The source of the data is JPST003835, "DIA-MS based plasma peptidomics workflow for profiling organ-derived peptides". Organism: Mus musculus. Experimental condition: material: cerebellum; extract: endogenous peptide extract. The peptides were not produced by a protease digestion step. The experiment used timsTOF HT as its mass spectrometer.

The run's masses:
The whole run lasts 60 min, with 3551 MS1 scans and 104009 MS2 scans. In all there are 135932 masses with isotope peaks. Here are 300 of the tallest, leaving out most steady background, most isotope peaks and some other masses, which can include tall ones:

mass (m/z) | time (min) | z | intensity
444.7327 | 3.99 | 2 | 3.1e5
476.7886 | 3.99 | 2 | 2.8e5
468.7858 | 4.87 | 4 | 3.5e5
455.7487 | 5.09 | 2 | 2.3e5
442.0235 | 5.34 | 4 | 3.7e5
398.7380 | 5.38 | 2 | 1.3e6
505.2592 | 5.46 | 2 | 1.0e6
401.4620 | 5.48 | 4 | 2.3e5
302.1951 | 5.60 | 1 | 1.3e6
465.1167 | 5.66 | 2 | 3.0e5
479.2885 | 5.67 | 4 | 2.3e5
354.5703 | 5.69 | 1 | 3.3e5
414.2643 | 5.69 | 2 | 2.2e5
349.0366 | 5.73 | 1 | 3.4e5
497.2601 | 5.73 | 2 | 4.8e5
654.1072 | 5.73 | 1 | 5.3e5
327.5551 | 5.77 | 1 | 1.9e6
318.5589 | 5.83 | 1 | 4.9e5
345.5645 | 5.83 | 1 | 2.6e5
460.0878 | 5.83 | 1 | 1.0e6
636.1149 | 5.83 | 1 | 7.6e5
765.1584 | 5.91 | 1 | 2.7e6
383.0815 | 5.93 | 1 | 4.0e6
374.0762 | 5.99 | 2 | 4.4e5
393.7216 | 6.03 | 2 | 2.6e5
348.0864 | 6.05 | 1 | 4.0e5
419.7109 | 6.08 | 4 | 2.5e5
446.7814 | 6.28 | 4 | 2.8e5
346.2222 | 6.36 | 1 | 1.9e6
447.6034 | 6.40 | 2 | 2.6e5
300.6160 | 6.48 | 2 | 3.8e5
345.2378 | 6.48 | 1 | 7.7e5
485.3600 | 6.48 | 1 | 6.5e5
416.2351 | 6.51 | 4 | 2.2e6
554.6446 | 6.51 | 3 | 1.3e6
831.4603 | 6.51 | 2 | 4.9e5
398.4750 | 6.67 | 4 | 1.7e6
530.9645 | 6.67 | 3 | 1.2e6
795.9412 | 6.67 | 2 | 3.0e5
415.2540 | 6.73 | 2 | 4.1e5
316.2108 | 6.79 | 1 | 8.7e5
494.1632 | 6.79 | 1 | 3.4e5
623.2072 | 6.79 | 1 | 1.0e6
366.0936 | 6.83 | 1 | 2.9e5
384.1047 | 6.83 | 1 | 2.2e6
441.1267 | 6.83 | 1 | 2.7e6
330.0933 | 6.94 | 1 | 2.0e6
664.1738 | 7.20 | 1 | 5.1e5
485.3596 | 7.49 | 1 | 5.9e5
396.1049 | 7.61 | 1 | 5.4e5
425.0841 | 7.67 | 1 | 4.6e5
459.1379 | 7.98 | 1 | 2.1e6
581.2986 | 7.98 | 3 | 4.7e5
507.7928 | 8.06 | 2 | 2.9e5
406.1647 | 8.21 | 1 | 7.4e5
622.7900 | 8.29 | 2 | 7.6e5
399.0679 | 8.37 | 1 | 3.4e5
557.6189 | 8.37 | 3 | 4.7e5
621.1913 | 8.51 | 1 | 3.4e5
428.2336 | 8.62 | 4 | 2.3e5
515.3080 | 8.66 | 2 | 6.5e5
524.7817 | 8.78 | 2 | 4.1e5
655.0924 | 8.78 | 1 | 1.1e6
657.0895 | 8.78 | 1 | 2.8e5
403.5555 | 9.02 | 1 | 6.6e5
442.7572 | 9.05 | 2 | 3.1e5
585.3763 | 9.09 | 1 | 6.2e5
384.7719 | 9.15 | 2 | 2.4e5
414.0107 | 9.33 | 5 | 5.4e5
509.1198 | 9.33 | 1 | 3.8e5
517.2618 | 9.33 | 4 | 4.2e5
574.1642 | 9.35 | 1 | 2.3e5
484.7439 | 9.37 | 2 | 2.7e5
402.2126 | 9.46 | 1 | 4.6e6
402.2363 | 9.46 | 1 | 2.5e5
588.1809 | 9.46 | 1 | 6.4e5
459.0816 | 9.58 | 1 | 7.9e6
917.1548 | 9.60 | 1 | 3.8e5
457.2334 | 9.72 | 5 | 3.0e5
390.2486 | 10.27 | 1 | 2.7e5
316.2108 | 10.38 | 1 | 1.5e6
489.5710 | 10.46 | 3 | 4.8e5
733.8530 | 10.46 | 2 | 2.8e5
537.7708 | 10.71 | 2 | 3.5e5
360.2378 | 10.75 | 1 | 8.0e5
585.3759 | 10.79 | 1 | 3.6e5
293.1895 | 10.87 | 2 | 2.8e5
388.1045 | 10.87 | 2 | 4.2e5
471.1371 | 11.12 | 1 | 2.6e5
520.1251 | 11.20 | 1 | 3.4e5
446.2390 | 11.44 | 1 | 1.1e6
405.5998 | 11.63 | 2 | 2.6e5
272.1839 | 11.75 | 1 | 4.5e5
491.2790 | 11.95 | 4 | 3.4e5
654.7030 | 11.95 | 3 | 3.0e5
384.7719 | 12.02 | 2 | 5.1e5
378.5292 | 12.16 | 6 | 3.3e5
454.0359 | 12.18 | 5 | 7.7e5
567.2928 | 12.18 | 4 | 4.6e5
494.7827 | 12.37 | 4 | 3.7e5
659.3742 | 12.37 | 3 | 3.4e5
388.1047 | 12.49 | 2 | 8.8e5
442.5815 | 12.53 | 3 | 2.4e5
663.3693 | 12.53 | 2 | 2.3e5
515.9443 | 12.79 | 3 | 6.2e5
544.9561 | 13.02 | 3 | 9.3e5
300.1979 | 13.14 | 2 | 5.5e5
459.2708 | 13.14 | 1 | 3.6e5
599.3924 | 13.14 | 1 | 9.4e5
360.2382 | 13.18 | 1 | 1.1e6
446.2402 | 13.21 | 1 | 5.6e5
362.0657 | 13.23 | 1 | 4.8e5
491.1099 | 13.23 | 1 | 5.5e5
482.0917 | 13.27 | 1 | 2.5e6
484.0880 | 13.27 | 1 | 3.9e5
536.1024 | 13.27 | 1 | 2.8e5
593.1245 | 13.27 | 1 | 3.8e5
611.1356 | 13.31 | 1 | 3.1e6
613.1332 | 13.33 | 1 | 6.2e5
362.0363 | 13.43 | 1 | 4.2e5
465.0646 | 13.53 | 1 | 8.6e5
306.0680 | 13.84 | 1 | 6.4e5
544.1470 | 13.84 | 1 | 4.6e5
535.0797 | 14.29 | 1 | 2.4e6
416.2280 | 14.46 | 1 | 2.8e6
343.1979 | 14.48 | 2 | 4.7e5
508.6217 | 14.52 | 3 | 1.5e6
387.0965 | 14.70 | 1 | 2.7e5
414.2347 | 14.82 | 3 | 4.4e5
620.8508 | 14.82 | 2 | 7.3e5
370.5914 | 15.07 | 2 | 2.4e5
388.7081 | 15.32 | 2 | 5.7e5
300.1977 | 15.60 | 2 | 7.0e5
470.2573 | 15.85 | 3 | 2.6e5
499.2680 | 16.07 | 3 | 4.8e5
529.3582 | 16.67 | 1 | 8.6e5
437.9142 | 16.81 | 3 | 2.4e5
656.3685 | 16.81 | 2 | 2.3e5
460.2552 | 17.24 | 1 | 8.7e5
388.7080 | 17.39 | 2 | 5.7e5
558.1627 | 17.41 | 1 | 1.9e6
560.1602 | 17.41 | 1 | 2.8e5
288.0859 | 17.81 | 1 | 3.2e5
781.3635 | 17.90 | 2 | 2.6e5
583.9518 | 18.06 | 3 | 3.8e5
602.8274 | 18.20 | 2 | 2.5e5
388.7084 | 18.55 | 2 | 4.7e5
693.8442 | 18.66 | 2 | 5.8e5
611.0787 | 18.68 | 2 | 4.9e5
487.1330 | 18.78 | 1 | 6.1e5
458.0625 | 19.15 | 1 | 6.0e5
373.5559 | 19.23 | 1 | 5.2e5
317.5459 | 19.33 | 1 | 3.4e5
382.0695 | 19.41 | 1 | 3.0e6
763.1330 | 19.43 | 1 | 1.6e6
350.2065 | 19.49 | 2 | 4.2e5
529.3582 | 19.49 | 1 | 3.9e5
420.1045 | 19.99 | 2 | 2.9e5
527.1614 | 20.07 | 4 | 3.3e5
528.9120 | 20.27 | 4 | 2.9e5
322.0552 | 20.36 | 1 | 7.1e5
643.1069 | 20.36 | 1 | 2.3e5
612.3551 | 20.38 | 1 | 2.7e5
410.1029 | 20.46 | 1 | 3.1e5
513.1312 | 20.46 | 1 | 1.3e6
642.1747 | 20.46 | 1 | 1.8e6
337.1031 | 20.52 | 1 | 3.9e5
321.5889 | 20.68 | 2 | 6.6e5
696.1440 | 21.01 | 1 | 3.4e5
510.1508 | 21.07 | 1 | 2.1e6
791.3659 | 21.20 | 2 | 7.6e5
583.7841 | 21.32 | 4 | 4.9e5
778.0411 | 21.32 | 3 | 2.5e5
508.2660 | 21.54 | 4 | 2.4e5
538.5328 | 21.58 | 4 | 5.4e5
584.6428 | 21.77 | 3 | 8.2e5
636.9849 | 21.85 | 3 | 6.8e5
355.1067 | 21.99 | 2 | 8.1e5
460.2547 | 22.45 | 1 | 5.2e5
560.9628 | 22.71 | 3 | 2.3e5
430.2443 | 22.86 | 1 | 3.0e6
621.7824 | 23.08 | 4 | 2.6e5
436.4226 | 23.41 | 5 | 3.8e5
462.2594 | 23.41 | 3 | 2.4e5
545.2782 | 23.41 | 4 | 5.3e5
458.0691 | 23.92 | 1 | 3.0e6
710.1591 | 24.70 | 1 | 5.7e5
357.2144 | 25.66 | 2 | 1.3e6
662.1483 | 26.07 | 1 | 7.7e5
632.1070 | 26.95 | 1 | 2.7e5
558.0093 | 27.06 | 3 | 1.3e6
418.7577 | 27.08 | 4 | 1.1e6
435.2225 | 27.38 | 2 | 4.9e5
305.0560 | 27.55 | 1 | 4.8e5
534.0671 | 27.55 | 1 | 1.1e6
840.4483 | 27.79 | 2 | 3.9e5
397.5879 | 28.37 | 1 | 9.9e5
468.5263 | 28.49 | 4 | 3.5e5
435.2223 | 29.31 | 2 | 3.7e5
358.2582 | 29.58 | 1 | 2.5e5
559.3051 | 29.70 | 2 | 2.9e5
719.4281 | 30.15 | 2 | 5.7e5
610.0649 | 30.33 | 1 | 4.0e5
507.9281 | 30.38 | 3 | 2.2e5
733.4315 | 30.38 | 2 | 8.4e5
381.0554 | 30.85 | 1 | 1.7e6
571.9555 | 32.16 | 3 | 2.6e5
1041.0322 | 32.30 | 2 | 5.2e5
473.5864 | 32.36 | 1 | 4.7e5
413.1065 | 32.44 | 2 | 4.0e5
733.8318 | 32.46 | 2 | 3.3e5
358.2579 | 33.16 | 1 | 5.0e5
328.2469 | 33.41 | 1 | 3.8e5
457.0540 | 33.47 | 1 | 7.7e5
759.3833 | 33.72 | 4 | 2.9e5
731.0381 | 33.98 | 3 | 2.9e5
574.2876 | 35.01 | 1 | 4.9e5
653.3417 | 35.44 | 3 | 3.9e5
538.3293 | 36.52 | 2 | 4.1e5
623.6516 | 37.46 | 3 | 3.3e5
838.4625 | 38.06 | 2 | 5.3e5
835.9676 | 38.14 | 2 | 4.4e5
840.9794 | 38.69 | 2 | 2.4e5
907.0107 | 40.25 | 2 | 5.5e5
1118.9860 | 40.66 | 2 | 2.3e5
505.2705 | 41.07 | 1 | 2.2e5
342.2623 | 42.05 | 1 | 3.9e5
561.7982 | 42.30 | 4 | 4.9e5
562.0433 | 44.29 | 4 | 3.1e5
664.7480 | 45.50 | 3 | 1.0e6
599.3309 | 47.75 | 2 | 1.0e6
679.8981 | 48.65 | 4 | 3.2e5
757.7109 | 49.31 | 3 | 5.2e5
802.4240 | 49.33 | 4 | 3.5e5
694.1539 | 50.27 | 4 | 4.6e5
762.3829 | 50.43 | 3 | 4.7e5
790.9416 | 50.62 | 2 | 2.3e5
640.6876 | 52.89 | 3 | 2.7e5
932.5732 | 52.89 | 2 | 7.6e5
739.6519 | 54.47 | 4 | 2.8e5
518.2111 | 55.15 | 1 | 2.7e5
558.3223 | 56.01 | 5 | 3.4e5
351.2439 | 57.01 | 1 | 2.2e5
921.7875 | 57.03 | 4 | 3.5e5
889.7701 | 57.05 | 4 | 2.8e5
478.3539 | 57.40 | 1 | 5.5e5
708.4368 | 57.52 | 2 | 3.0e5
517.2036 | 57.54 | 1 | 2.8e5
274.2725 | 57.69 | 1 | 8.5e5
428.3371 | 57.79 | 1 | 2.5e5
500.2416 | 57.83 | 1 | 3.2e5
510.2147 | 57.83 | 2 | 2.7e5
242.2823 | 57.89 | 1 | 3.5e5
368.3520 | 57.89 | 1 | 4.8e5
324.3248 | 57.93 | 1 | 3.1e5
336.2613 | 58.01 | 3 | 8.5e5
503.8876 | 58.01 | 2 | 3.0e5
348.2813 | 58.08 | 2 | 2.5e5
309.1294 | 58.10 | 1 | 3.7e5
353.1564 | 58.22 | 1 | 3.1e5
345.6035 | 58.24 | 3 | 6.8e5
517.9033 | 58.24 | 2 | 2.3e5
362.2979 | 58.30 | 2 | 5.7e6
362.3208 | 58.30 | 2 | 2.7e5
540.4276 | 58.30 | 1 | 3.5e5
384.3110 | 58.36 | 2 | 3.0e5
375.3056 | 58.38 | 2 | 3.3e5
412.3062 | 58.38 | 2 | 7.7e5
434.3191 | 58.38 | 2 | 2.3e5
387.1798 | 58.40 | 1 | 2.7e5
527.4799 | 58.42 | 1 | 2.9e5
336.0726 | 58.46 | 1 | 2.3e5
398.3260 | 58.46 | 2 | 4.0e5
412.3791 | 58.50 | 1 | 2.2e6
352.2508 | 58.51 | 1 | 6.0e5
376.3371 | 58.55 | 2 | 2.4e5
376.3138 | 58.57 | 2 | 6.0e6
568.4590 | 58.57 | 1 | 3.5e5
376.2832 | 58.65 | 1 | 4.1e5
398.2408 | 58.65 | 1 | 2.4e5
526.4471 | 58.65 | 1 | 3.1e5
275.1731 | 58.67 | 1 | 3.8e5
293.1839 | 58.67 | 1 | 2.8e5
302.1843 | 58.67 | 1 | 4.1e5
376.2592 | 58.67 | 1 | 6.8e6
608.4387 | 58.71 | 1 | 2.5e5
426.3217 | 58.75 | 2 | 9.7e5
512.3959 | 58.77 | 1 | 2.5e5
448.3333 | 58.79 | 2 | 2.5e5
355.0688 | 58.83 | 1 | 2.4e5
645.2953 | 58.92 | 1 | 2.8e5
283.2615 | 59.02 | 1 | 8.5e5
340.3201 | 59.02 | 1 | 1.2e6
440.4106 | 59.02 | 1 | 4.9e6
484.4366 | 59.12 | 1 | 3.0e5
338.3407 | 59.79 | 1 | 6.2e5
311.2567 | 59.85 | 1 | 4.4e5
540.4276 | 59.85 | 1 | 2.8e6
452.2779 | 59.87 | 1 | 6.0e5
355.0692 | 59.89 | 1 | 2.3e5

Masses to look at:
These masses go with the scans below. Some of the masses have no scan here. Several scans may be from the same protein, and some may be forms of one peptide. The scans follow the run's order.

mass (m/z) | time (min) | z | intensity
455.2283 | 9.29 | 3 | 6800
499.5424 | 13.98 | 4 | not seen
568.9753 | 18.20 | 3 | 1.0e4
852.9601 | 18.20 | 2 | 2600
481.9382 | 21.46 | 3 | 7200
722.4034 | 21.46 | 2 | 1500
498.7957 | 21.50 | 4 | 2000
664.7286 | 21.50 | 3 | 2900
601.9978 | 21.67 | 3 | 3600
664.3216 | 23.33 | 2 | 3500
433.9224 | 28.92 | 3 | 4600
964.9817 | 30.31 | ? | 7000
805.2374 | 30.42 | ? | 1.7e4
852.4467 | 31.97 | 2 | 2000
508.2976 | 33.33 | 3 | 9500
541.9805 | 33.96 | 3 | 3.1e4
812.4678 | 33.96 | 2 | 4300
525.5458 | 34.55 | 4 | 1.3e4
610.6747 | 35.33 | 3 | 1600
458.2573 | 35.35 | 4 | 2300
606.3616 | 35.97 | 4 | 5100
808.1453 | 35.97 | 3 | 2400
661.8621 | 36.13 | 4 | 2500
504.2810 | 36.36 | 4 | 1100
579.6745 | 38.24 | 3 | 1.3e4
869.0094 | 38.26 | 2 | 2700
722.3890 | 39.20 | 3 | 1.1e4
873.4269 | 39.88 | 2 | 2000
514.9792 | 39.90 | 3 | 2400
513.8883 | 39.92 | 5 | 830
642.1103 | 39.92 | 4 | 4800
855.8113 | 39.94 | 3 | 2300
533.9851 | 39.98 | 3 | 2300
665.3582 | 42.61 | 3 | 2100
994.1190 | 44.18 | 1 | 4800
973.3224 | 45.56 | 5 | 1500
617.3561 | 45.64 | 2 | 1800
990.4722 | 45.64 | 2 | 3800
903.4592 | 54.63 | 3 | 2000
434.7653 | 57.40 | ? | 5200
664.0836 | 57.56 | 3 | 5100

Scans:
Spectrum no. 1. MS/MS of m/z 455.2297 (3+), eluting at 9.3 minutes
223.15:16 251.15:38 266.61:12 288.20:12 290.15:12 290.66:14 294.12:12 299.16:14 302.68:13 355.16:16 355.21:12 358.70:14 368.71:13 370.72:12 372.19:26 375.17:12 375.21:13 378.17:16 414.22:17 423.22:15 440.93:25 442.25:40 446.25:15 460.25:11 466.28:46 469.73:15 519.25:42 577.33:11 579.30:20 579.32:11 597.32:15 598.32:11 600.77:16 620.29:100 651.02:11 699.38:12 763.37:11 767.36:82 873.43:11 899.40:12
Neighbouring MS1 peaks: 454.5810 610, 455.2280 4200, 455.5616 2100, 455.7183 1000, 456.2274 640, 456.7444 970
ID: HLSKMFTEENK
Chance of being right: 99%
Protein: Geranylgeranyl pyrophosphate synthase (Ggps1, Q9WTN0)
Identified fragments: y5+ at 620.29, y6+ at 767.36, b4+ at 466.28, y4+ at 519.25, b2+ at 251.15, y3-H2O+ at 372.19, b5-H2O+ at 579.30, b7-H2O++ at 414.22, b10-NH3++ at 600.77, a2+ at 223.15, internal FTE at 378.17, b7++ at 423.22, b5+ at 597.32, b5++ at 299.16, b5-H2O++ at 290.15, y6-H2O++ at 375.17

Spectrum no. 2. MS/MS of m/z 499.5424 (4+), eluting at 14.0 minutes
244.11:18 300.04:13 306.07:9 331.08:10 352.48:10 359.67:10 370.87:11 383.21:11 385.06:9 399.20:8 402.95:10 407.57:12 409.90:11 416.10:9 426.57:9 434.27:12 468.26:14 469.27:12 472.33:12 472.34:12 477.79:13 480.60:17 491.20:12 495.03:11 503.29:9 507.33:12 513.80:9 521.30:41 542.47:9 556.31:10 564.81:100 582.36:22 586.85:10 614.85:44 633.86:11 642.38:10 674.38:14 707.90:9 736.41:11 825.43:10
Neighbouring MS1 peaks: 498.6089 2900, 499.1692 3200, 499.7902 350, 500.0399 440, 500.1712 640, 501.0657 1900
ID: KLSPVGWVSSSHGKRRLT
Chance of being right: 90%
Protein: Cdc42 effector protein 1 (Cdc42ep1, Q91W92)
Identified fragments: b11++ at 564.81, b10++ at 521.30, b6+ at 582.36, y8++ at 477.79, y8-NH3++ at 469.27, y7++ at 434.27, b5-H2O+ at 507.33, y11+++ at 409.90, precursor-H2O++++ at 495.03, y15+++ at 556.31

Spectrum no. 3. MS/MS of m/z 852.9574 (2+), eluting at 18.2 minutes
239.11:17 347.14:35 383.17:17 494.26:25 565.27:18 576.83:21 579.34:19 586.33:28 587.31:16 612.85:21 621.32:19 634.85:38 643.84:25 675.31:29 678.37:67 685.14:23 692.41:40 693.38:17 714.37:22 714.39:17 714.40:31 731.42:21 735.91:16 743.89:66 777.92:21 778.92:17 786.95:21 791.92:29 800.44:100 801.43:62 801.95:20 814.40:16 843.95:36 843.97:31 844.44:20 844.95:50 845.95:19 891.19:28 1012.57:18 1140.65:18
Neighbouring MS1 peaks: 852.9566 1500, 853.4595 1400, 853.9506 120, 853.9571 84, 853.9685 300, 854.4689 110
ID: TRQSLQKAVQQSMLS
Chance of being right: 99%
Protein: Tax1-binding protein 3 (Tax1bp3, Q9DBG9)
Identified fragments: b14++ at 800.44, b12++ at 678.37, b13++ at 743.89, b11++ at 634.85, precursor-H2O++ at 843.95, y6-H2O+ at 675.31, b14-NH3++ at 791.92, b5+ at 586.33, precursor-NH3++ at 844.44, b9+ at 1012.57, y5+ at 565.27, b10+ at 1140.65, b6+ at 714.39

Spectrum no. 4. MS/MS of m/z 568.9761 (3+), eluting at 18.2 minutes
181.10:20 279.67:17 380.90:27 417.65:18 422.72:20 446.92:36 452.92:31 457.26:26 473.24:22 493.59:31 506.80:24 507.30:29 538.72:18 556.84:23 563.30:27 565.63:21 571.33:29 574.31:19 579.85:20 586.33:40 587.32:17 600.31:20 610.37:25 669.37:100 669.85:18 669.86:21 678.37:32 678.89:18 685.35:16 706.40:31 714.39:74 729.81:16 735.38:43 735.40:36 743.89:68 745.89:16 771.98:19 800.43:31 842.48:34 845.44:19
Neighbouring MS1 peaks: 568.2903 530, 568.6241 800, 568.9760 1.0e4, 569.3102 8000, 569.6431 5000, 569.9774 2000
The same neutral mass as scan 3, at another charge and at about the same time. Shared peaks include that scan's b5+, b6+, b12++, b13++ and b14++.
ID: TRQSLQKAVQQSMLS
Chance of being right: 99%
Protein: Tax1-binding protein 3 (Tax1bp3, Q9DBG9)
Identified fragments: b12-H2O++ at 669.37, b6+ at 714.39, b13++ at 743.89, b13-NH3++ at 735.38, b5+ at 586.33, b7+ at 842.48, b12++ at 678.37, b14++ at 800.43, b9++ isotope at 507.30, precursor-NH3+++ at 563.30, b8++ at 457.26, b9++ at 506.80, b4+ at 473.24, b12-NH3++ at 669.86

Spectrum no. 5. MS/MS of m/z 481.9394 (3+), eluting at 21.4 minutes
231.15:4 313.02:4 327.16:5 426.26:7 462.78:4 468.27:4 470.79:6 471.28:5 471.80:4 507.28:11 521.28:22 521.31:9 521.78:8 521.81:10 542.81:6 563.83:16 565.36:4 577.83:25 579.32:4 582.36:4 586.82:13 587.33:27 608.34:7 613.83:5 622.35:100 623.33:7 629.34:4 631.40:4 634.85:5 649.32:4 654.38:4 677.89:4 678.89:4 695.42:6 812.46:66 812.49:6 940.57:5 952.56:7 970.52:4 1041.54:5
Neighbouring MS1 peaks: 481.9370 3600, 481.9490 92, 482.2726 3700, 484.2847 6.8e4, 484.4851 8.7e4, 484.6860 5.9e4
ID: SLAMTKPDRQLIA
Chance of being right: 99%
Protein: Cytoplasmic dynein 1 heavy chain 1 (Dync1h1, Q9JHU4)
Identified fragments: y11++ at 622.35, y7+ at 812.46, y10-H2O++ at 577.83, y10++ at 586.82, y9++ isotope at 521.81, y9++ at 521.31, y8++ at 470.79, y8+ at 940.57, y11-NH3++ at 613.83, y12++ at 678.89, b12++ at 677.89

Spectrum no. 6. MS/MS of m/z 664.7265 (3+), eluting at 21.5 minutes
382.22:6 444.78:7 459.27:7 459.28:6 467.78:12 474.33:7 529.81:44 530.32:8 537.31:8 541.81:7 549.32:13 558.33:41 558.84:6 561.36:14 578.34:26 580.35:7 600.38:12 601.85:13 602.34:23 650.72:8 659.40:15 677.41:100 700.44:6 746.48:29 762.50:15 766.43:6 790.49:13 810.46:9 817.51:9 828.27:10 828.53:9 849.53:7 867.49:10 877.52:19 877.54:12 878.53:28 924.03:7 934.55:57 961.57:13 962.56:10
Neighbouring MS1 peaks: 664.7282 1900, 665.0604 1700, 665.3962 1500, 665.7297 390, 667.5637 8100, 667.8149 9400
ID: AGPRPVVLSGPSGAGKSTLLK
Chance of being right: 99%
Protein: Guanylate kinase (Guk1, Q64520)
Identified fragments: b7+ at 677.41, b10+ at 934.55, y11++ at 529.81, y12++ at 558.33, y7+ at 746.48, b6+ at 578.34, b9+ at 877.52, a8+ at 762.50, b7-H2O+ at 659.40, y5+ at 561.36, y12-H2O++ at 549.32, y10+ at 961.57, y13++ at 601.85, b8+ at 790.49, b10++ at 467.78, b18++ at 810.46, y8+ at 817.51, y4+ at 474.33, a9+ at 849.53, b10-NH3++ at 459.27, y19-NH3++ at 924.03, b4+ at 382.22

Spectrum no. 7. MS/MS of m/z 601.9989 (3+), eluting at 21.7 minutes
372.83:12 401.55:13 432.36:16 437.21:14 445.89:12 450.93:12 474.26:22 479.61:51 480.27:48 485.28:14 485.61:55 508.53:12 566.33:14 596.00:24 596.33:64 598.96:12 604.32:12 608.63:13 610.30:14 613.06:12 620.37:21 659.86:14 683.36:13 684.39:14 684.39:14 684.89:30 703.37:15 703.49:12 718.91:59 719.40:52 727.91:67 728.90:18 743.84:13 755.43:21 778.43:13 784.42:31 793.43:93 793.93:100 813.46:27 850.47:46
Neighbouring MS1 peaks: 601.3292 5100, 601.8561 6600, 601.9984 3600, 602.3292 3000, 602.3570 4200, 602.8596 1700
Relative to scan 4, the neutral mass is about 99.07 Da heavier. Moved by the same mass, divided by the ion's charge: scan 4's b6+ to 813.46 (b7+ here), b12++ to 727.91 (b13++ here), b13++ to 793.43 (b14++ here).
ID: VTRQSLQKAVQQSMLS
Chance of being right: 90%
Protein: Tax1-binding protein 3 (Tax1bp3, Q9DBG9)
Identified fragments: y14-NH3++ at 793.93, b14++ at 793.43, b13++ at 727.91, precursor-NH3+++ at 596.33, b13-H2O++ at 718.91, b13-NH3++ at 719.40, b14-H2O++ at 784.42, b7+ at 813.46, precursor-H2O+++ at 596.00, b11++ at 620.37, y4+ at 437.21, b4+ at 485.28, b12++ at 684.39

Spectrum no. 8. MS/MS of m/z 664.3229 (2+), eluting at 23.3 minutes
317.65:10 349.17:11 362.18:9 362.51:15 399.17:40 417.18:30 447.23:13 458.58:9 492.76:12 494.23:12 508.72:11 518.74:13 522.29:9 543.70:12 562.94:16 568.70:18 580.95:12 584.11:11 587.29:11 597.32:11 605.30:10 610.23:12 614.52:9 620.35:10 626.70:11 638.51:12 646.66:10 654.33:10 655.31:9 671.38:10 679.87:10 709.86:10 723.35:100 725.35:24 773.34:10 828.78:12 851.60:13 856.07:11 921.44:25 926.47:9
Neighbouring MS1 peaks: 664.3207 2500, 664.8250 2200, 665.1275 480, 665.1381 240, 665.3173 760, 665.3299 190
ID: PGPQGGTGAPTMSLG
Chance of being right: 60%
Protein: Cdc42 effector protein 1 (Cdc42ep1, Q91W92), if the peptide is right
Identified fragments: b9+ at 723.35, internal PTMS at 417.18, b11+ at 921.44, b6+ at 494.23, y6-H2O+ at 587.29, y6+ at 605.30, b4-H2O+ at 362.18, precursor-H2O++ at 655.31

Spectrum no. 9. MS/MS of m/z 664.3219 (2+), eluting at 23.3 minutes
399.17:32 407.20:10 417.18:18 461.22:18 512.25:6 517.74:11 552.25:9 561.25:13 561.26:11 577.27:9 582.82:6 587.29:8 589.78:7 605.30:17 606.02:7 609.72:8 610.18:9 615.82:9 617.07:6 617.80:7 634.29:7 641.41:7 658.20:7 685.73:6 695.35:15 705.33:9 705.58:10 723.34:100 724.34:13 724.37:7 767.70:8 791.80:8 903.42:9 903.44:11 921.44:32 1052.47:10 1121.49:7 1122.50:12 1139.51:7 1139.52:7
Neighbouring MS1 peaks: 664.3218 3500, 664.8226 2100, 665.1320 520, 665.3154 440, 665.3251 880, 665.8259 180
ID: PGPQGGTGAPTMSLG
Chance of being right: 90%
Protein: Cdc42 effector protein 1 (Cdc42ep1, Q91W92)
Identified fragments: b9+ at 723.34, b11+ at 921.44, internal PTMS at 417.18, y6+ at 605.30, a9+ at 695.35, b12+ at 1052.47, y4+ at 407.20, b9-H2O+ at 705.33, b7-H2O+ at 577.27, y6-H2O+ at 587.29, b8-H2O+ at 634.29, b13+ at 1139.52

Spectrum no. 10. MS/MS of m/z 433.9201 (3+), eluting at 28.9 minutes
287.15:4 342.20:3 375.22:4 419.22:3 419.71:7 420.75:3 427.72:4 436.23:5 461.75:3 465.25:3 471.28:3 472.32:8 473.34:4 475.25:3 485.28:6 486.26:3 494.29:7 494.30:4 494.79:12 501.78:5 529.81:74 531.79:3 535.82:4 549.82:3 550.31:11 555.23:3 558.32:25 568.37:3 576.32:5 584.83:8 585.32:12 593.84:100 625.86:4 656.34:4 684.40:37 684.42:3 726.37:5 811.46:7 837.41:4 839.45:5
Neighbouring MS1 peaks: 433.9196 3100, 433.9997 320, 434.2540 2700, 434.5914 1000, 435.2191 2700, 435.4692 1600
ID: IQAFRPDRLLA
Chance of being right: 90%
Protein: Cytoplasmic dynein 1 heavy chain 1 (Dync1h1, Q9JHU4)
Identified fragments: y10++ at 593.84, y9++ at 529.81, y6+ at 684.40, y10-NH3++ at 585.32, y4+ at 472.32, y10-H2O++ at 584.83, y8++ at 494.29, y8-H2O++ at 485.28, y7++ at 420.75

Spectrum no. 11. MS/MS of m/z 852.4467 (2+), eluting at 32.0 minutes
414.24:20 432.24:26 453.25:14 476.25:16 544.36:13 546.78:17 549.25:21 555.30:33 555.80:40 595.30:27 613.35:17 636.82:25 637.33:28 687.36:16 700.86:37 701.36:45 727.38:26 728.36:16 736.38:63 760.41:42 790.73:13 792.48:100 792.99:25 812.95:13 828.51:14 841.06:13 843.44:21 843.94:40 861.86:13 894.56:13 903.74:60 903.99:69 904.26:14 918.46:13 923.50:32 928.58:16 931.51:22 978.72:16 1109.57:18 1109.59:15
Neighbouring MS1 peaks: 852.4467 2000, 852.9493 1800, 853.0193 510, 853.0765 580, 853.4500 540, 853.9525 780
ID: TIQNRNPVWYQALT
Chance of being right: 99%
Protein: Importin-7 (Ipo7, Q9EPL8)
Identified fragments: b12++ at 736.38, b11++ isotope at 701.36, b9++ isotope at 555.80, precursor-NH3++ at 843.94, b11++ at 700.86, b9++ at 555.30, b8+ at 923.50, b10++ isotope at 637.33, y5+ at 595.30, b6+ at 727.38, y4+ at 432.24, b10++ at 636.82, internal WYQA at 549.25, precursor-H2O++ at 843.44, y4-H2O+ at 414.24, b9-NH3++ at 546.78, b5+ at 613.35, internal YQAL at 476.25, b9+ at 1109.59, b8-H2O++ at 453.25

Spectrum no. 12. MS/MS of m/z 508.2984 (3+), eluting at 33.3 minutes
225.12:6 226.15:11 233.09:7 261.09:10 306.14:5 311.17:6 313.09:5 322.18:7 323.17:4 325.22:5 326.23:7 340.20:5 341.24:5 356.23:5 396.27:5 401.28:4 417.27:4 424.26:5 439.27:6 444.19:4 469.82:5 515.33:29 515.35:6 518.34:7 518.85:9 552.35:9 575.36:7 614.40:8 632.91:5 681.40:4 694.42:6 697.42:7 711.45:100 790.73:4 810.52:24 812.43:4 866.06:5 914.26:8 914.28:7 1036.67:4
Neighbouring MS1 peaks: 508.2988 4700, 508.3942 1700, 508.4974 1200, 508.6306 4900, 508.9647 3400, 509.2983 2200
ID: MEINPKVPVNLLR
Chance of being right: 99%
Protein: Cytoplasmic dynein 1 heavy chain 1 (Dync1h1, Q9JHU4)
Identified fragments: y6+ at 711.45, y4+ at 515.33, y7+ at 810.52, internal PK at 226.15, b2+ at 261.09, y5+ at 614.40, a2+ at 233.09, y9++ at 518.34, y10++ at 575.36, y6-NH3+ at 694.42, internal NPKV at 439.27, y8++ at 469.82, internal PKV at 325.22, internal PVNL at 424.26, y6++ at 356.23, y3+ at 401.28, b7+ at 812.43

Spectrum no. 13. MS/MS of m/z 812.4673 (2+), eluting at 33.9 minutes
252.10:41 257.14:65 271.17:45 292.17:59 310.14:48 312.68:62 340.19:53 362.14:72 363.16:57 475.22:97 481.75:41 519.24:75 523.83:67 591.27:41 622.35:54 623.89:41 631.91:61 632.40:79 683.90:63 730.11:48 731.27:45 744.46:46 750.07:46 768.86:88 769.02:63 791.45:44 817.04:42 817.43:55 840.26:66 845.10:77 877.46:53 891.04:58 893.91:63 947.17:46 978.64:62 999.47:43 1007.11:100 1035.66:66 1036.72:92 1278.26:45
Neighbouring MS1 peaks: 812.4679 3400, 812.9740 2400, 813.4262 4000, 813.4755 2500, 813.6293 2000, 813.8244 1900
ID: TMEINPKVPVNLLR
Chance of being right: 60%
Protein: Cytoplasmic dynein 1 heavy chain 1 (Dync1h1, Q9JHU4), if the peptide is right
Identified fragments: b4+ at 475.22, b3+ at 362.14, y9+ at 1035.66, y11++ at 631.91, y2-NH3+ at 271.17

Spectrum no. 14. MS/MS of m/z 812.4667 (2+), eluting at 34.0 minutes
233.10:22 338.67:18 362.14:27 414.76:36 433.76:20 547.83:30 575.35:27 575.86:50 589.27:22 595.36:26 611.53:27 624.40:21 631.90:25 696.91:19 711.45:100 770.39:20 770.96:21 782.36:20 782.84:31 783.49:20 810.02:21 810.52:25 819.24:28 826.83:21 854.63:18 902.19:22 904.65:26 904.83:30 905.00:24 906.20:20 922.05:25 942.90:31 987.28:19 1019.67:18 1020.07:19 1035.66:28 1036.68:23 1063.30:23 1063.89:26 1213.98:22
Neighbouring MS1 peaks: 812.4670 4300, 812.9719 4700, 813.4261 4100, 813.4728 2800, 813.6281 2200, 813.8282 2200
Compared with scan 12, the neutral mass is about 101.05 Da heavier. Shared peaks include scan 12's y6+, y7+ and y10++. Moved by the same mass: that scan's b2+ to 362.14 (b3+ here).
ID: TMEINPKVPVNLLR
Chance of being right: 90%
Protein: Cytoplasmic dynein 1 heavy chain 1 (Dync1h1, Q9JHU4)
Identified fragments: y6+ at 711.45, y9+ at 1035.66, y10++ at 575.35, b3+ at 362.14, y11++ at 631.90, y7+ at 810.52, b5+ at 589.27, b2+ at 233.10

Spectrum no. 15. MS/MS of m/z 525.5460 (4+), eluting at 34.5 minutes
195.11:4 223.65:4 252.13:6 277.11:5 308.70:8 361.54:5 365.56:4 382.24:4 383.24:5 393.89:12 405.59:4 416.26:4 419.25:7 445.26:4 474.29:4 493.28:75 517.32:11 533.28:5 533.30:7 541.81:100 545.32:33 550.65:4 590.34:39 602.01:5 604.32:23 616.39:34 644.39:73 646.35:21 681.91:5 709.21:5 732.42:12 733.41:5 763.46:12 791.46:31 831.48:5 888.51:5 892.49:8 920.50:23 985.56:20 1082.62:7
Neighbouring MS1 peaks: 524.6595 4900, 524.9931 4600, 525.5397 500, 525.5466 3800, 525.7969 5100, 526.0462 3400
ID: AGRIFVFEPPPGVKANMLR
Chance of being right: 99%
Protein: Cytoplasmic dynein 1 heavy chain 1 (Dync1h1, Q9JHU4)
Identified fragments: y10++ at 541.81, y9++ at 493.28, b6+ at 644.39, y11++ at 590.34, a6+ at 616.39, b5+ at 545.32, b7+ at 791.46, y5+ at 604.32, b8+ at 920.50, y12-NH3++ at 646.35, y9+ at 985.56, y6+ at 732.42, a7+ at 763.46, y11+++ at 393.89, a5+ at 517.32, y10+ at 1082.62, y3+ at 419.25, y10-NH3++ at 533.30, y8+ at 888.51, y7+ at 831.48, y10+++ at 361.54, y4+ at 533.28, internal GRIF at 474.29, internal PP at 195.11

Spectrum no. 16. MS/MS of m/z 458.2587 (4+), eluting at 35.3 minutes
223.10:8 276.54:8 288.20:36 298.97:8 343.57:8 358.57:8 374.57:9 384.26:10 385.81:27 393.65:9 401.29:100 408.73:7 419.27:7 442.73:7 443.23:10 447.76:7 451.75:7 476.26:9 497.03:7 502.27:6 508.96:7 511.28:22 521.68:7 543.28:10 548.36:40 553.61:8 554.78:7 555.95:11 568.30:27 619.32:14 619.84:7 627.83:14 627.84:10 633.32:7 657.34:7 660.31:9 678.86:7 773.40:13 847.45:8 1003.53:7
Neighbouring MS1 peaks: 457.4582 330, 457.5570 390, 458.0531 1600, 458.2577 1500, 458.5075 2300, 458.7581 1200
ID: AYKIRYPENFFLLR
Chance of being right: 90%
Protein: Serine/threonine-protein phosphatase PP1-alpha catalytic subunit (Ppp1ca, P62137)
Identified fragments: y3+ at 401.29, y4+ at 548.36, y2+ at 288.20, b9++ at 568.30, b8++ at 511.28, y3-NH3+ at 384.26, b8-H2O+ at 1003.53, b10-NH3++ at 633.32, b8-H2O++ at 502.27

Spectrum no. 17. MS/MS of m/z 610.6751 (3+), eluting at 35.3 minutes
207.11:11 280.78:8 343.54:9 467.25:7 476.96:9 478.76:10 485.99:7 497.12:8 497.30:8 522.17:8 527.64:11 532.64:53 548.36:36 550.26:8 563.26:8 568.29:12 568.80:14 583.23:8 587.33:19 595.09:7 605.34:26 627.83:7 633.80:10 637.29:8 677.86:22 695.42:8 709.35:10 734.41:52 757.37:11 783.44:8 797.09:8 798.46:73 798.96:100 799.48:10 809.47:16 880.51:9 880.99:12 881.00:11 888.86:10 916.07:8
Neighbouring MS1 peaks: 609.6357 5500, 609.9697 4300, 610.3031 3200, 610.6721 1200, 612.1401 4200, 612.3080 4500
ID: AYKIRYPENFFLLR
Chance of being right: 90%
Protein: Serine/threonine-protein phosphatase PP1-alpha catalytic subunit (Ppp1ca, P62137)
Identified fragments: y12++ isotope at 798.96, y12++ at 798.46, y12+++ at 532.64, y11++ at 734.41, y4+ at 548.36, y10++ at 677.86, y6+ at 809.47, b9++ isotope at 568.80, b9++ at 568.29, y5+ at 695.42

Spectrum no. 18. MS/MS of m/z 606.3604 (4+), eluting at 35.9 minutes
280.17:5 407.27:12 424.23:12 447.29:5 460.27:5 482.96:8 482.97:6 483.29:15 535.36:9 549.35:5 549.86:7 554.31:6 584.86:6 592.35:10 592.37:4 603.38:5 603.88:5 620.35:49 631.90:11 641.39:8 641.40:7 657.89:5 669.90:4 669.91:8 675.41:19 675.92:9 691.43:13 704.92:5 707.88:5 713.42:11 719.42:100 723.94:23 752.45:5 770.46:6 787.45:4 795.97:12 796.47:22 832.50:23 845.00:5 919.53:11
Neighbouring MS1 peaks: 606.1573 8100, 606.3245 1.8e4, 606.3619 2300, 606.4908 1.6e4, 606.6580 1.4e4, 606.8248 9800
ID: [Acetyl]-AGPRPVVLSGPSGAGKSTLLKKLF
Chance of being right: 99%
Protein: Guanylate kinase (Guk1, Q64520)
Identified fragments: b7+ at 719.42, b6+ at 620.35, b8+ at 832.50, y14++ at 723.94, y16++ isotope at 796.47, y13++ at 675.41, a7+ at 691.43, b4+ at 424.23, y16++ at 795.97, y3+ at 407.27, y12++ at 631.90, b9+ at 919.53, a6+ at 592.35, y4+ at 535.36, y14+++ at 482.96, y23+++ at 770.46, y11++ at 603.38, internal PRPVV at 549.35, b9++ at 460.27, y15++ at 752.45, y16-NH3++ at 787.45

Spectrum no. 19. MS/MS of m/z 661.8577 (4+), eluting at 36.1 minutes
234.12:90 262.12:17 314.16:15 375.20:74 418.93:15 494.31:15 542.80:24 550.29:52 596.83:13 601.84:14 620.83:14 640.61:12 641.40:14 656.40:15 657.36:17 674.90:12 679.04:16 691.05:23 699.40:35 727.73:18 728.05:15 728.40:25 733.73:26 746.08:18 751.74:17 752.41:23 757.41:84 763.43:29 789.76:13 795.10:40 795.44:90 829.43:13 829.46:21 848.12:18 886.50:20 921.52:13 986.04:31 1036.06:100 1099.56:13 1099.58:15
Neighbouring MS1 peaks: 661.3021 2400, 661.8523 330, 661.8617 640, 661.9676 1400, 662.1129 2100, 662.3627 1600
ID: NFLAQTEALMKGKLPEEARKELQ
Chance of being right: 90%
Protein: Glucose-6-phosphate isomerase (Gpi, P06745)
Identified fragments: y18++ at 1036.06, y21+++ isotope at 795.44, a2+ at 234.12, y20+++ at 757.41, b3+ at 375.20, y9++ at 550.29, y21+++ at 795.10, y12++ at 699.40, y13++ at 763.43, y19+++ at 733.73, y18+++ at 691.05, b2+ at 262.12, y17+++ at 657.36, y9+ at 1099.58

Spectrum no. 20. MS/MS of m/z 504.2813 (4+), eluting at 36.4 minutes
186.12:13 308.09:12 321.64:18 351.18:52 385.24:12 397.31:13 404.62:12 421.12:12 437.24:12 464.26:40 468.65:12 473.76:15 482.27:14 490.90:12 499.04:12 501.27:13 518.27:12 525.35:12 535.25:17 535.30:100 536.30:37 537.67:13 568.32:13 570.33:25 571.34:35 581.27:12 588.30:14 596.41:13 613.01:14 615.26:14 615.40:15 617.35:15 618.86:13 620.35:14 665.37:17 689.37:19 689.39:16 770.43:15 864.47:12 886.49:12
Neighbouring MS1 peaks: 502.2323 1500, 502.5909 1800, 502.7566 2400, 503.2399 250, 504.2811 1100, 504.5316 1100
ID: NVHLAPGWLMQLEKKLH
Chance of being right: 90%
Protein: Cytoplasmic dynein 1 heavy chain 1 (Dync1h1, Q9JHU4)
Identified fragments: b5+ at 535.30, b3+ at 351.18, b4+ at 464.26, y9++ at 570.33, b7+ at 689.37, b16+++ at 620.35, a2+ at 186.12, b15-H2O++ at 864.47, b5-NH3+ at 518.27, y4+ at 525.35

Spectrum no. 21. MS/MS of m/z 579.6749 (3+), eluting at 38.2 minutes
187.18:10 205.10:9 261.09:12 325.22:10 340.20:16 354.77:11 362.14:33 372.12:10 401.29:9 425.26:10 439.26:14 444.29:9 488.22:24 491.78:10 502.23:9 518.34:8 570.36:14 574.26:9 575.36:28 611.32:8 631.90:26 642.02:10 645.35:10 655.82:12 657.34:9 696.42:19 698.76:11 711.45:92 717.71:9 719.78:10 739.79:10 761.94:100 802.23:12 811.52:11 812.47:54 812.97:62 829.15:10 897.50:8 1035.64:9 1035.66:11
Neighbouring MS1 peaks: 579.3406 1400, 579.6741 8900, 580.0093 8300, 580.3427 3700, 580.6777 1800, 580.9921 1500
Against scan 14, this peptide measures about 113.08 Da heavier. Shared peaks include scan 14's y6+, y9+, y10++ and y11++.
ID: LTMEINPKVPVNLLR
Chance of being right: 99%
Protein: Cytoplasmic dynein 1 heavy chain 1 (Dync1h1, Q9JHU4)
Identified fragments: y13++ at 761.94, y6+ at 711.45, y14++ isotope at 812.97, y14++ at 812.47, internal TME at 362.14, y10++ at 575.36, y11++ at 631.90, internal MEIN at 488.22, y12++ at 696.42, internal NPK at 340.20, internal NPKV at 439.26, internal ME at 261.09, y9+ at 1035.66, internal PKV at 325.22, y3+ at 401.29, y9++ at 518.34

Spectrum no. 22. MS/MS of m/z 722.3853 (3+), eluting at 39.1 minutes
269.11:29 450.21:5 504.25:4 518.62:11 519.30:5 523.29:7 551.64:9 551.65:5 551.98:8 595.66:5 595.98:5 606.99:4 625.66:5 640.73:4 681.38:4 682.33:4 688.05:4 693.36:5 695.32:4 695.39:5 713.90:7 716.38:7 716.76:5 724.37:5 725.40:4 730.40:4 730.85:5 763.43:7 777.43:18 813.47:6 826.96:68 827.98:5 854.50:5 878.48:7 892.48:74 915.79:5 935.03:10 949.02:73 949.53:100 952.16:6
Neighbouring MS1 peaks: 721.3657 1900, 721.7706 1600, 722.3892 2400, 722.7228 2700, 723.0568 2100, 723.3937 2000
ID: SLAMTKPDRQLIAQVMLYS
Chance of being right: 90%
Protein: Cytoplasmic dynein 1 heavy chain 1 (Dync1h1, Q9JHU4)
Identified fragments: b17++ isotope at 949.53, b16++ at 892.48, b17++ at 949.02, b15++ at 826.96, y2+ at 269.11, b14++ at 777.43, precursor-H2O+++ at 716.38, b5+ at 504.25

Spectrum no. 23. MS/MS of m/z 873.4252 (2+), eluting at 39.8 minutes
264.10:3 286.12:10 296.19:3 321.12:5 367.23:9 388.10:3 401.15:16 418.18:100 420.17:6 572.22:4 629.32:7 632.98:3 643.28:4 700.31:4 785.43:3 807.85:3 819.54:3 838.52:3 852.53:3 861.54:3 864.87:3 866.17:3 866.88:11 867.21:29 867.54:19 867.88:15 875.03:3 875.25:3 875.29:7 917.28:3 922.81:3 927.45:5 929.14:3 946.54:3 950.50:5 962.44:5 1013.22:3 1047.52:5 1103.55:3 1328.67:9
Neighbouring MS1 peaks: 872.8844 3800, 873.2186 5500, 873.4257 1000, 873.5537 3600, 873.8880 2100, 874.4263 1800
ID: APVVPSSFNFGGPAPGMN
Chance of being right: 90%
Protein: Importin-7 (Ipo7, Q9EPL8)
Identified fragments: y4+ at 418.18, y4-NH3+ at 401.15, internal PGM at 286.12, b14+ at 1328.67, b4+ at 367.23, y3+ at 321.12, y8+ at 700.31, y7+ at 643.28, b11+ at 1103.55, y2+ at 264.10, b8+ at 785.43

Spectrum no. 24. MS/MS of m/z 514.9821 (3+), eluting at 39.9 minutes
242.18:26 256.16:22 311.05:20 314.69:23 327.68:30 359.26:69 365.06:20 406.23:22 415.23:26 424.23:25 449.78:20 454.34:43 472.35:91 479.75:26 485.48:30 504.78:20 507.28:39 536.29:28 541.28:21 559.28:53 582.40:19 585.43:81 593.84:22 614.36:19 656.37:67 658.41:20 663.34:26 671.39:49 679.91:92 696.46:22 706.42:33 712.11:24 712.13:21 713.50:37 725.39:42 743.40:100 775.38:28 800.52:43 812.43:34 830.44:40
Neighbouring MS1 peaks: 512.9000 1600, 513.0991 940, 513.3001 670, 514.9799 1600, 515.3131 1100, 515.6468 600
ID: AISRDLSSQLLKVL
Chance of being right: 99%
Protein: Cytoplasmic dynein 1 heavy chain 1 (Dync1h1, Q9JHU4)
Identified fragments: b7+ at 743.40, y12++ at 679.91, y4+ at 472.35, y5+ at 585.43, y3+ at 359.26, b6+ at 656.37, y12-NH3++ at 671.39, y4-H2O+ at 454.34, y7+ at 800.52, b7-H2O+ at 725.39, b8+ at 830.44, y6+ at 713.50, b8-H2O+ at 812.43, b13++ at 706.42, b10++ at 536.29, b9++ at 479.75, internal LK at 242.18, y6-NH3+ at 696.46

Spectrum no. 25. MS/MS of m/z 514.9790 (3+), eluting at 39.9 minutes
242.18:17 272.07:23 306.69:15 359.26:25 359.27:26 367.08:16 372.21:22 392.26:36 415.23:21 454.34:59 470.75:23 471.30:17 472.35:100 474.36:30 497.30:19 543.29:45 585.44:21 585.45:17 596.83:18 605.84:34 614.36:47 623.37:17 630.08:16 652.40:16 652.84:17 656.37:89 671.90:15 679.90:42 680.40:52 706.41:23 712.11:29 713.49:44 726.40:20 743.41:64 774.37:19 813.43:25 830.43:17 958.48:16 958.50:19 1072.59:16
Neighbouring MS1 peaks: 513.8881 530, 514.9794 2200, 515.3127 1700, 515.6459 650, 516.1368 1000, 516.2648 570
The same precursor as scan 24 and at about the same time. Shared peaks include scan 24's b7+, b8+, b13++, y3+, y4+, y5+, y6+ and y12++.
ID: AISRDLSSQLLKVL
Chance of being right: 99%
Protein: Cytoplasmic dynein 1 heavy chain 1 (Dync1h1, Q9JHU4)
Identified fragments: y4+ at 472.35, b6+ at 656.37, b7+ at 743.41, y4-H2O+ at 454.34, y12++ isotope at 680.40, b5+ at 543.29, y6+ at 713.49, y12++ at 679.90, y7-NH3++ at 392.26, y3+ at 359.26, b13++ at 706.41, b9-H2O++ at 470.75, b7++ at 372.21, y5+ at 585.44, b9+ at 958.50, b8+ at 830.43

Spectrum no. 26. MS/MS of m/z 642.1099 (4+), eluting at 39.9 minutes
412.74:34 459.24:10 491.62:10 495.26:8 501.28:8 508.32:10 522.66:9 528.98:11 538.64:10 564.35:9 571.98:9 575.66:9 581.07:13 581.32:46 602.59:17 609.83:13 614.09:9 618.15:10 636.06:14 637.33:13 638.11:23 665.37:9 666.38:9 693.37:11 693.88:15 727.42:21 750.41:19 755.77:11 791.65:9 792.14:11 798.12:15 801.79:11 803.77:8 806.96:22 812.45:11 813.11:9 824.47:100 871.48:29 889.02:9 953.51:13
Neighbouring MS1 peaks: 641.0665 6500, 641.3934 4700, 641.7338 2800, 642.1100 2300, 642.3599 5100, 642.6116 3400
ID: [Acetyl]-MEKTKEKAERILLEPYRYLL
Chance of being right: 99%
Protein: Geranylgeranyl pyrophosphate synthase (Ggps1, Q9WTN0)
Identified fragments: y6+ at 824.47, b14+++ at 581.32, y6++ at 412.74, b14++ at 871.48, b13++ at 806.96, y5+ at 727.42, b12++ at 750.41, y19+++ at 798.12, b11++ at 693.88, y7+ at 953.51, b10++ at 637.33, b7++ at 459.24, y14++ at 889.02, y4+ at 564.35

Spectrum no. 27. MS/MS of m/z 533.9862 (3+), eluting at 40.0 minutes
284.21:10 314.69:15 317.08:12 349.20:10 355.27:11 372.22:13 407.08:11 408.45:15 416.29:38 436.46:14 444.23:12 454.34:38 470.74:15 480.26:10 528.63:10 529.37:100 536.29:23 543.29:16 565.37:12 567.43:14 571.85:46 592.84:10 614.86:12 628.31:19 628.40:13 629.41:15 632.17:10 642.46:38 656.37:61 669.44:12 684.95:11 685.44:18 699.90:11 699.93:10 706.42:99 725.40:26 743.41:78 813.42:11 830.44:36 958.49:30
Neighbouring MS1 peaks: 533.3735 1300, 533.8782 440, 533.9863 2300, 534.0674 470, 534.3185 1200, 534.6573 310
Against scan 24, the neutral mass is about 57.01 Da heavier. Recurring here: scan 24's b6+, b7+, b8+, b10++ and b13++. Shifted by that mass: that scan's y3+ to 416.29 (y4+ here), y4+ to 529.37 (y5+ here), y5+ to 642.46 (y6+ here).
ID: AISRDLSSQLLKVLG
Chance of being right: 99%
Protein: Cytoplasmic dynein 1 heavy chain 1 (Dync1h1, Q9JHU4)
Identified fragments: y5+ at 529.37, b13++ at 706.42, b7+ at 743.41, b6+ at 656.37, y4+ at 416.29, y6+ at 642.46, internal LLKV at 454.34, b8+ at 830.44, b9+ at 958.49, b7-H2O+ at 725.40, b10++ at 536.29, b5+ at 543.29, b9-H2O++ at 470.74, y13-NH3++ at 699.90, b11++ at 592.84

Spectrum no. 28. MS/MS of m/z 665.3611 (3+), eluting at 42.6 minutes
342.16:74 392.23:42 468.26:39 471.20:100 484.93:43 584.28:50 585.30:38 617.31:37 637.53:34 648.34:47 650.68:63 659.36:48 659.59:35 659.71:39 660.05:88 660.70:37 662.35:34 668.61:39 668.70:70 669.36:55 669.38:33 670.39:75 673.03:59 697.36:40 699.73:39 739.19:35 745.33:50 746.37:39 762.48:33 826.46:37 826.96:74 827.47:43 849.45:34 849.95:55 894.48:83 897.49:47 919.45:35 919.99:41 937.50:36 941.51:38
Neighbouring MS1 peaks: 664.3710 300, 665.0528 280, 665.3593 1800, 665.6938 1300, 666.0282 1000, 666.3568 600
ID: [Acetyl]-AALTRNPQFQKLLEWH
Chance of being right: 99%
Protein: Glucose-6-phosphate isomerase (Gpi, P06745)
Identified fragments: y3+ at 471.20, b8+ at 894.48, y2+ at 342.16, b14++ at 826.96, b6+ at 669.36, y4+ at 584.28, precursor-H2O+++ at 659.36, b15++ at 919.99, y5+ at 697.36, y7-H2O++ at 468.26, b10++ at 585.30

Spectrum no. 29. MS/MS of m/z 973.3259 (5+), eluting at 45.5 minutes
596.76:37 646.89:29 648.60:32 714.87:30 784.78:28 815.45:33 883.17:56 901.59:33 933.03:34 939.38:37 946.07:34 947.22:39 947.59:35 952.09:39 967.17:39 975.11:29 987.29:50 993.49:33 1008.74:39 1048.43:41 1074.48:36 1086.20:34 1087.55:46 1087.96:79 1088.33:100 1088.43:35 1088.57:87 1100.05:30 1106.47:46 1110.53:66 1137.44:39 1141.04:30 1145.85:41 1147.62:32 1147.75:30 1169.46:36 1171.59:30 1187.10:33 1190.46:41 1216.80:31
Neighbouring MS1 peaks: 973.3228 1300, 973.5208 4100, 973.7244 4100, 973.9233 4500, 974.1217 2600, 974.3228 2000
ID: no peptide assigned

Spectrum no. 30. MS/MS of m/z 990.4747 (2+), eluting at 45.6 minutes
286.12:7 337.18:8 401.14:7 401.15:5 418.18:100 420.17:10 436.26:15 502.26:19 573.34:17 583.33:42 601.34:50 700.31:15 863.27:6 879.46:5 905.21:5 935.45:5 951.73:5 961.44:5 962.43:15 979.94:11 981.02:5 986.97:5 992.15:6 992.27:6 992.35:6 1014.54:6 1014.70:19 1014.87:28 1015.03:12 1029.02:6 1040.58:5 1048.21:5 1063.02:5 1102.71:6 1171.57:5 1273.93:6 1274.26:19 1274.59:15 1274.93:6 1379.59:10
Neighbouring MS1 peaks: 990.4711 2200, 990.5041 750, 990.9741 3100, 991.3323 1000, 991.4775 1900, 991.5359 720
Compared with scan 23, the neutral mass is about 234.10 Da heavier. Shared peaks include scan 23's y4+ and y8+. Moved by the same mass: that scan's b4+ to 601.34 (b6+ here).
ID: FSAPVVPSSFNFGGPAPGMN
Chance of being right: 90%
Protein: Importin-7 (Ipo7, Q9EPL8)
Identified fragments: y4+ at 418.18, b6+ at 601.34, b6-H2O+ at 583.33, b5+ at 502.26, a6+ at 573.34, y8+ at 700.31, y14+ at 1379.59, y4-NH3+ at 401.15, y10+ at 961.44

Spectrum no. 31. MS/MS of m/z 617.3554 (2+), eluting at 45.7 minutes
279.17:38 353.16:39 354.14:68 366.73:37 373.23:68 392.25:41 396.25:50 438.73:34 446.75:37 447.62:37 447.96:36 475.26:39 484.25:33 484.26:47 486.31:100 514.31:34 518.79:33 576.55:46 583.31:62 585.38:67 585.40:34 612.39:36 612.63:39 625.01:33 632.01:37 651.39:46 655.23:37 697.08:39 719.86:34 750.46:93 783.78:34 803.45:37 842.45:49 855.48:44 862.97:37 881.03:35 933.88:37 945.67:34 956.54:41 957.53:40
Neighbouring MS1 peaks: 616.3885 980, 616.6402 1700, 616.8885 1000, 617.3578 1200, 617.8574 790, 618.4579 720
ID: ANGQLVKMLLF
Chance of being right: 90%
Protein: Rab GDP dissociation inhibitor beta (Gdi2, Q61598)
Identified fragments: internal KMLL at 486.31, y6+ at 750.46, b4-NH3+ at 354.14, internal KML at 373.23, b6+ at 583.31, b8+ at 842.45, y5+ at 651.39, y3+ at 392.25, b4-H2O+ at 353.16, y2+ at 279.17, b5+ at 484.25

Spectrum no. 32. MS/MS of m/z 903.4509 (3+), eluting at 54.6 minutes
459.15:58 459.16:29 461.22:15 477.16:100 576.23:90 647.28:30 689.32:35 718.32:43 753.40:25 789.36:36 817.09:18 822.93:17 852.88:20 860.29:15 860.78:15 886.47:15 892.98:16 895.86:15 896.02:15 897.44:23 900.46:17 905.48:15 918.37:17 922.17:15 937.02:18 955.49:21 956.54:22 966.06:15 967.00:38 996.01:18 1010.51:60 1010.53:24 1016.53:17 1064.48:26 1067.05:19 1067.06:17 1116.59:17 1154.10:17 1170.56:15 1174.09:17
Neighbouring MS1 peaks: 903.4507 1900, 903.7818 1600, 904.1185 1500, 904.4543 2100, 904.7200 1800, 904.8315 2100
ID: KQCSELEKQLM[Oxidation]DRSTELEQQRL
Chance of being right: 60%
Protein: Rootletin (Crocc, Q8CJ40), if the peptide is right
Identified fragments: b5+ at 576.23, y16++ at 1010.51, b6+ at 689.32, b15++ at 897.44, y17++ at 1067.05, y8+ at 1016.53, b10-NH3+ at 1170.56

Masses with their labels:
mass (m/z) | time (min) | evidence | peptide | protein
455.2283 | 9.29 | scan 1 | HLSKMFTEENK | Ggps1
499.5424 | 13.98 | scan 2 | KLSPVGWVSSSHGKRRLT | Cdc42ep1
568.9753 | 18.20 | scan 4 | TRQSLQKAVQQSMLS | Tax1bp3
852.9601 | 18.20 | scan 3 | TRQSLQKAVQQSMLS | Tax1bp3
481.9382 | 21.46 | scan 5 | SLAMTKPDRQLIA | Dync1h1
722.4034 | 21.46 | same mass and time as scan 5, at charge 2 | SLAMTKPDRQLIA | Dync1h1
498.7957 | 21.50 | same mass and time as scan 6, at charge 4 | AGPRPVVLSGPSGAGKSTLLK | Guk1
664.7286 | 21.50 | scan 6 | AGPRPVVLSGPSGAGKSTLLK | Guk1
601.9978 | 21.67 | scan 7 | VTRQSLQKAVQQSMLS | Tax1bp3
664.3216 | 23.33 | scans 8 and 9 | PGPQGGTGAPTMSLG | Cdc42ep1
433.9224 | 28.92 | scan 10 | IQAFRPDRLLA | Dync1h1
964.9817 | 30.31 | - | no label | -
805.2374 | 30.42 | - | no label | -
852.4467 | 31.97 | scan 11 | TIQNRNPVWYQALT | Ipo7
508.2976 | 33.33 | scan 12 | MEINPKVPVNLLR | Dync1h1
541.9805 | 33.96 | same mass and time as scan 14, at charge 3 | TMEINPKVPVNLLR | Dync1h1
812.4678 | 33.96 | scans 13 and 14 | TMEINPKVPVNLLR | Dync1h1
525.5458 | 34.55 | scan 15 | AGRIFVFEPPPGVKANMLR | Dync1h1
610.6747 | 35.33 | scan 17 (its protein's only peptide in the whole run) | AYKIRYPENFFLLR | Ppp1ca (rests on one peptide)
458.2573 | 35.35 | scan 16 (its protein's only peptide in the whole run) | AYKIRYPENFFLLR | Ppp1ca (rests on one peptide)
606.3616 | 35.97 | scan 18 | [Acetyl]-AGPRPVVLSGPSGAGKSTLLKKLF | Guk1
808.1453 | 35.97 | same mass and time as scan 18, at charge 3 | [Acetyl]-AGPRPVVLSGPSGAGKSTLLKKLF | Guk1
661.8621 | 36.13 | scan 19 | NFLAQTEALMKGKLPEEARKELQ | Gpi
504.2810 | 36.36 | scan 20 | NVHLAPGWLMQLEKKLH | Dync1h1
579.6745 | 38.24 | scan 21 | LTMEINPKVPVNLLR | Dync1h1
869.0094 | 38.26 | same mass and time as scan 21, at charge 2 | LTMEINPKVPVNLLR | Dync1h1
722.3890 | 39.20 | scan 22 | SLAMTKPDRQLIAQVMLYS | Dync1h1
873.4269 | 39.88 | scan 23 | APVVPSSFNFGGPAPGMN | Ipo7
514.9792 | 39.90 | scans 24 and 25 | AISRDLSSQLLKVL | Dync1h1
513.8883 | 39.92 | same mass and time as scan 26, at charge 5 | [Acetyl]-MEKTKEKAERILLEPYRYLL | Ggps1
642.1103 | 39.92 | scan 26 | [Acetyl]-MEKTKEKAERILLEPYRYLL | Ggps1
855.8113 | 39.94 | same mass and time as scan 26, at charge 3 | [Acetyl]-MEKTKEKAERILLEPYRYLL | Ggps1
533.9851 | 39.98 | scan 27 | AISRDLSSQLLKVLG | Dync1h1
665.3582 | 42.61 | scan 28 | [Acetyl]-AALTRNPQFQKLLEWH | Gpi
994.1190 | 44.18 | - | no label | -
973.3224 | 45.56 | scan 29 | no label | -
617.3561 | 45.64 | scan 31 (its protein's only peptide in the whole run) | ANGQLVKMLLF | Gdi2 (rests on one peptide)
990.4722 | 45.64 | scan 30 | FSAPVVPSSFNFGGPAPGMN | Ipo7
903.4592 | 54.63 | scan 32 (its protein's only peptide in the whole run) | KQCSELEKQLM[Oxidation]DRSTELEQQRL (uncertain) | Crocc, if the peptide is right (rests on one peptide)
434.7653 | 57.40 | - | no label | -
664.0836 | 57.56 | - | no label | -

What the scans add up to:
- Scans 1 and 26: 2 peptides of Geranylgeranyl pyrophosphate synthase (Ggps1, Q9WTN0). These scans cover residues 1-20 and 290-300 of its 300 residues.
- Scans 2 and 9: 2 peptides of Cdc42 effector protein 1 (Cdc42ep1, Q91W92). These scans cover residues 2-34 of its 409 residues. Scan 8 may belong here too.
- Scans 3, 4 and 7: 2 peptides of Tax1-binding protein 3 (Tax1bp3, Q9DBG9). These scans cover residues 109-124 of its 124 residues.
- Scans 5, 10, 12, 14, 15, 20, 21, 22, 24, 25 and 27: 10 peptides of Cytoplasmic dynein 1 heavy chain 1 (Dync1h1, Q9JHU4). These scans cover residues 381-395, 2036-2054, 3991-4001, 4096-4112 and 4124-4157 of its 4644 residues. Scan 13 may belong here too.
- Scans 6 and 18: 2 peptides of Guanylate kinase (Guk1, Q64520). These scans cover residues 2-25 of its 198 residues.
- Scans 11, 23 and 30: 3 peptides of Importin-7 (Ipo7, Q9EPL8). These scans cover residues 968-981 and 1019-1038 of its 1038 residues.
- Scans 19 and 28: 2 peptides of Glucose-6-phosphate isomerase (Gpi, P06745). These scans cover residues 2-17 and 428-450 of its 558 residues.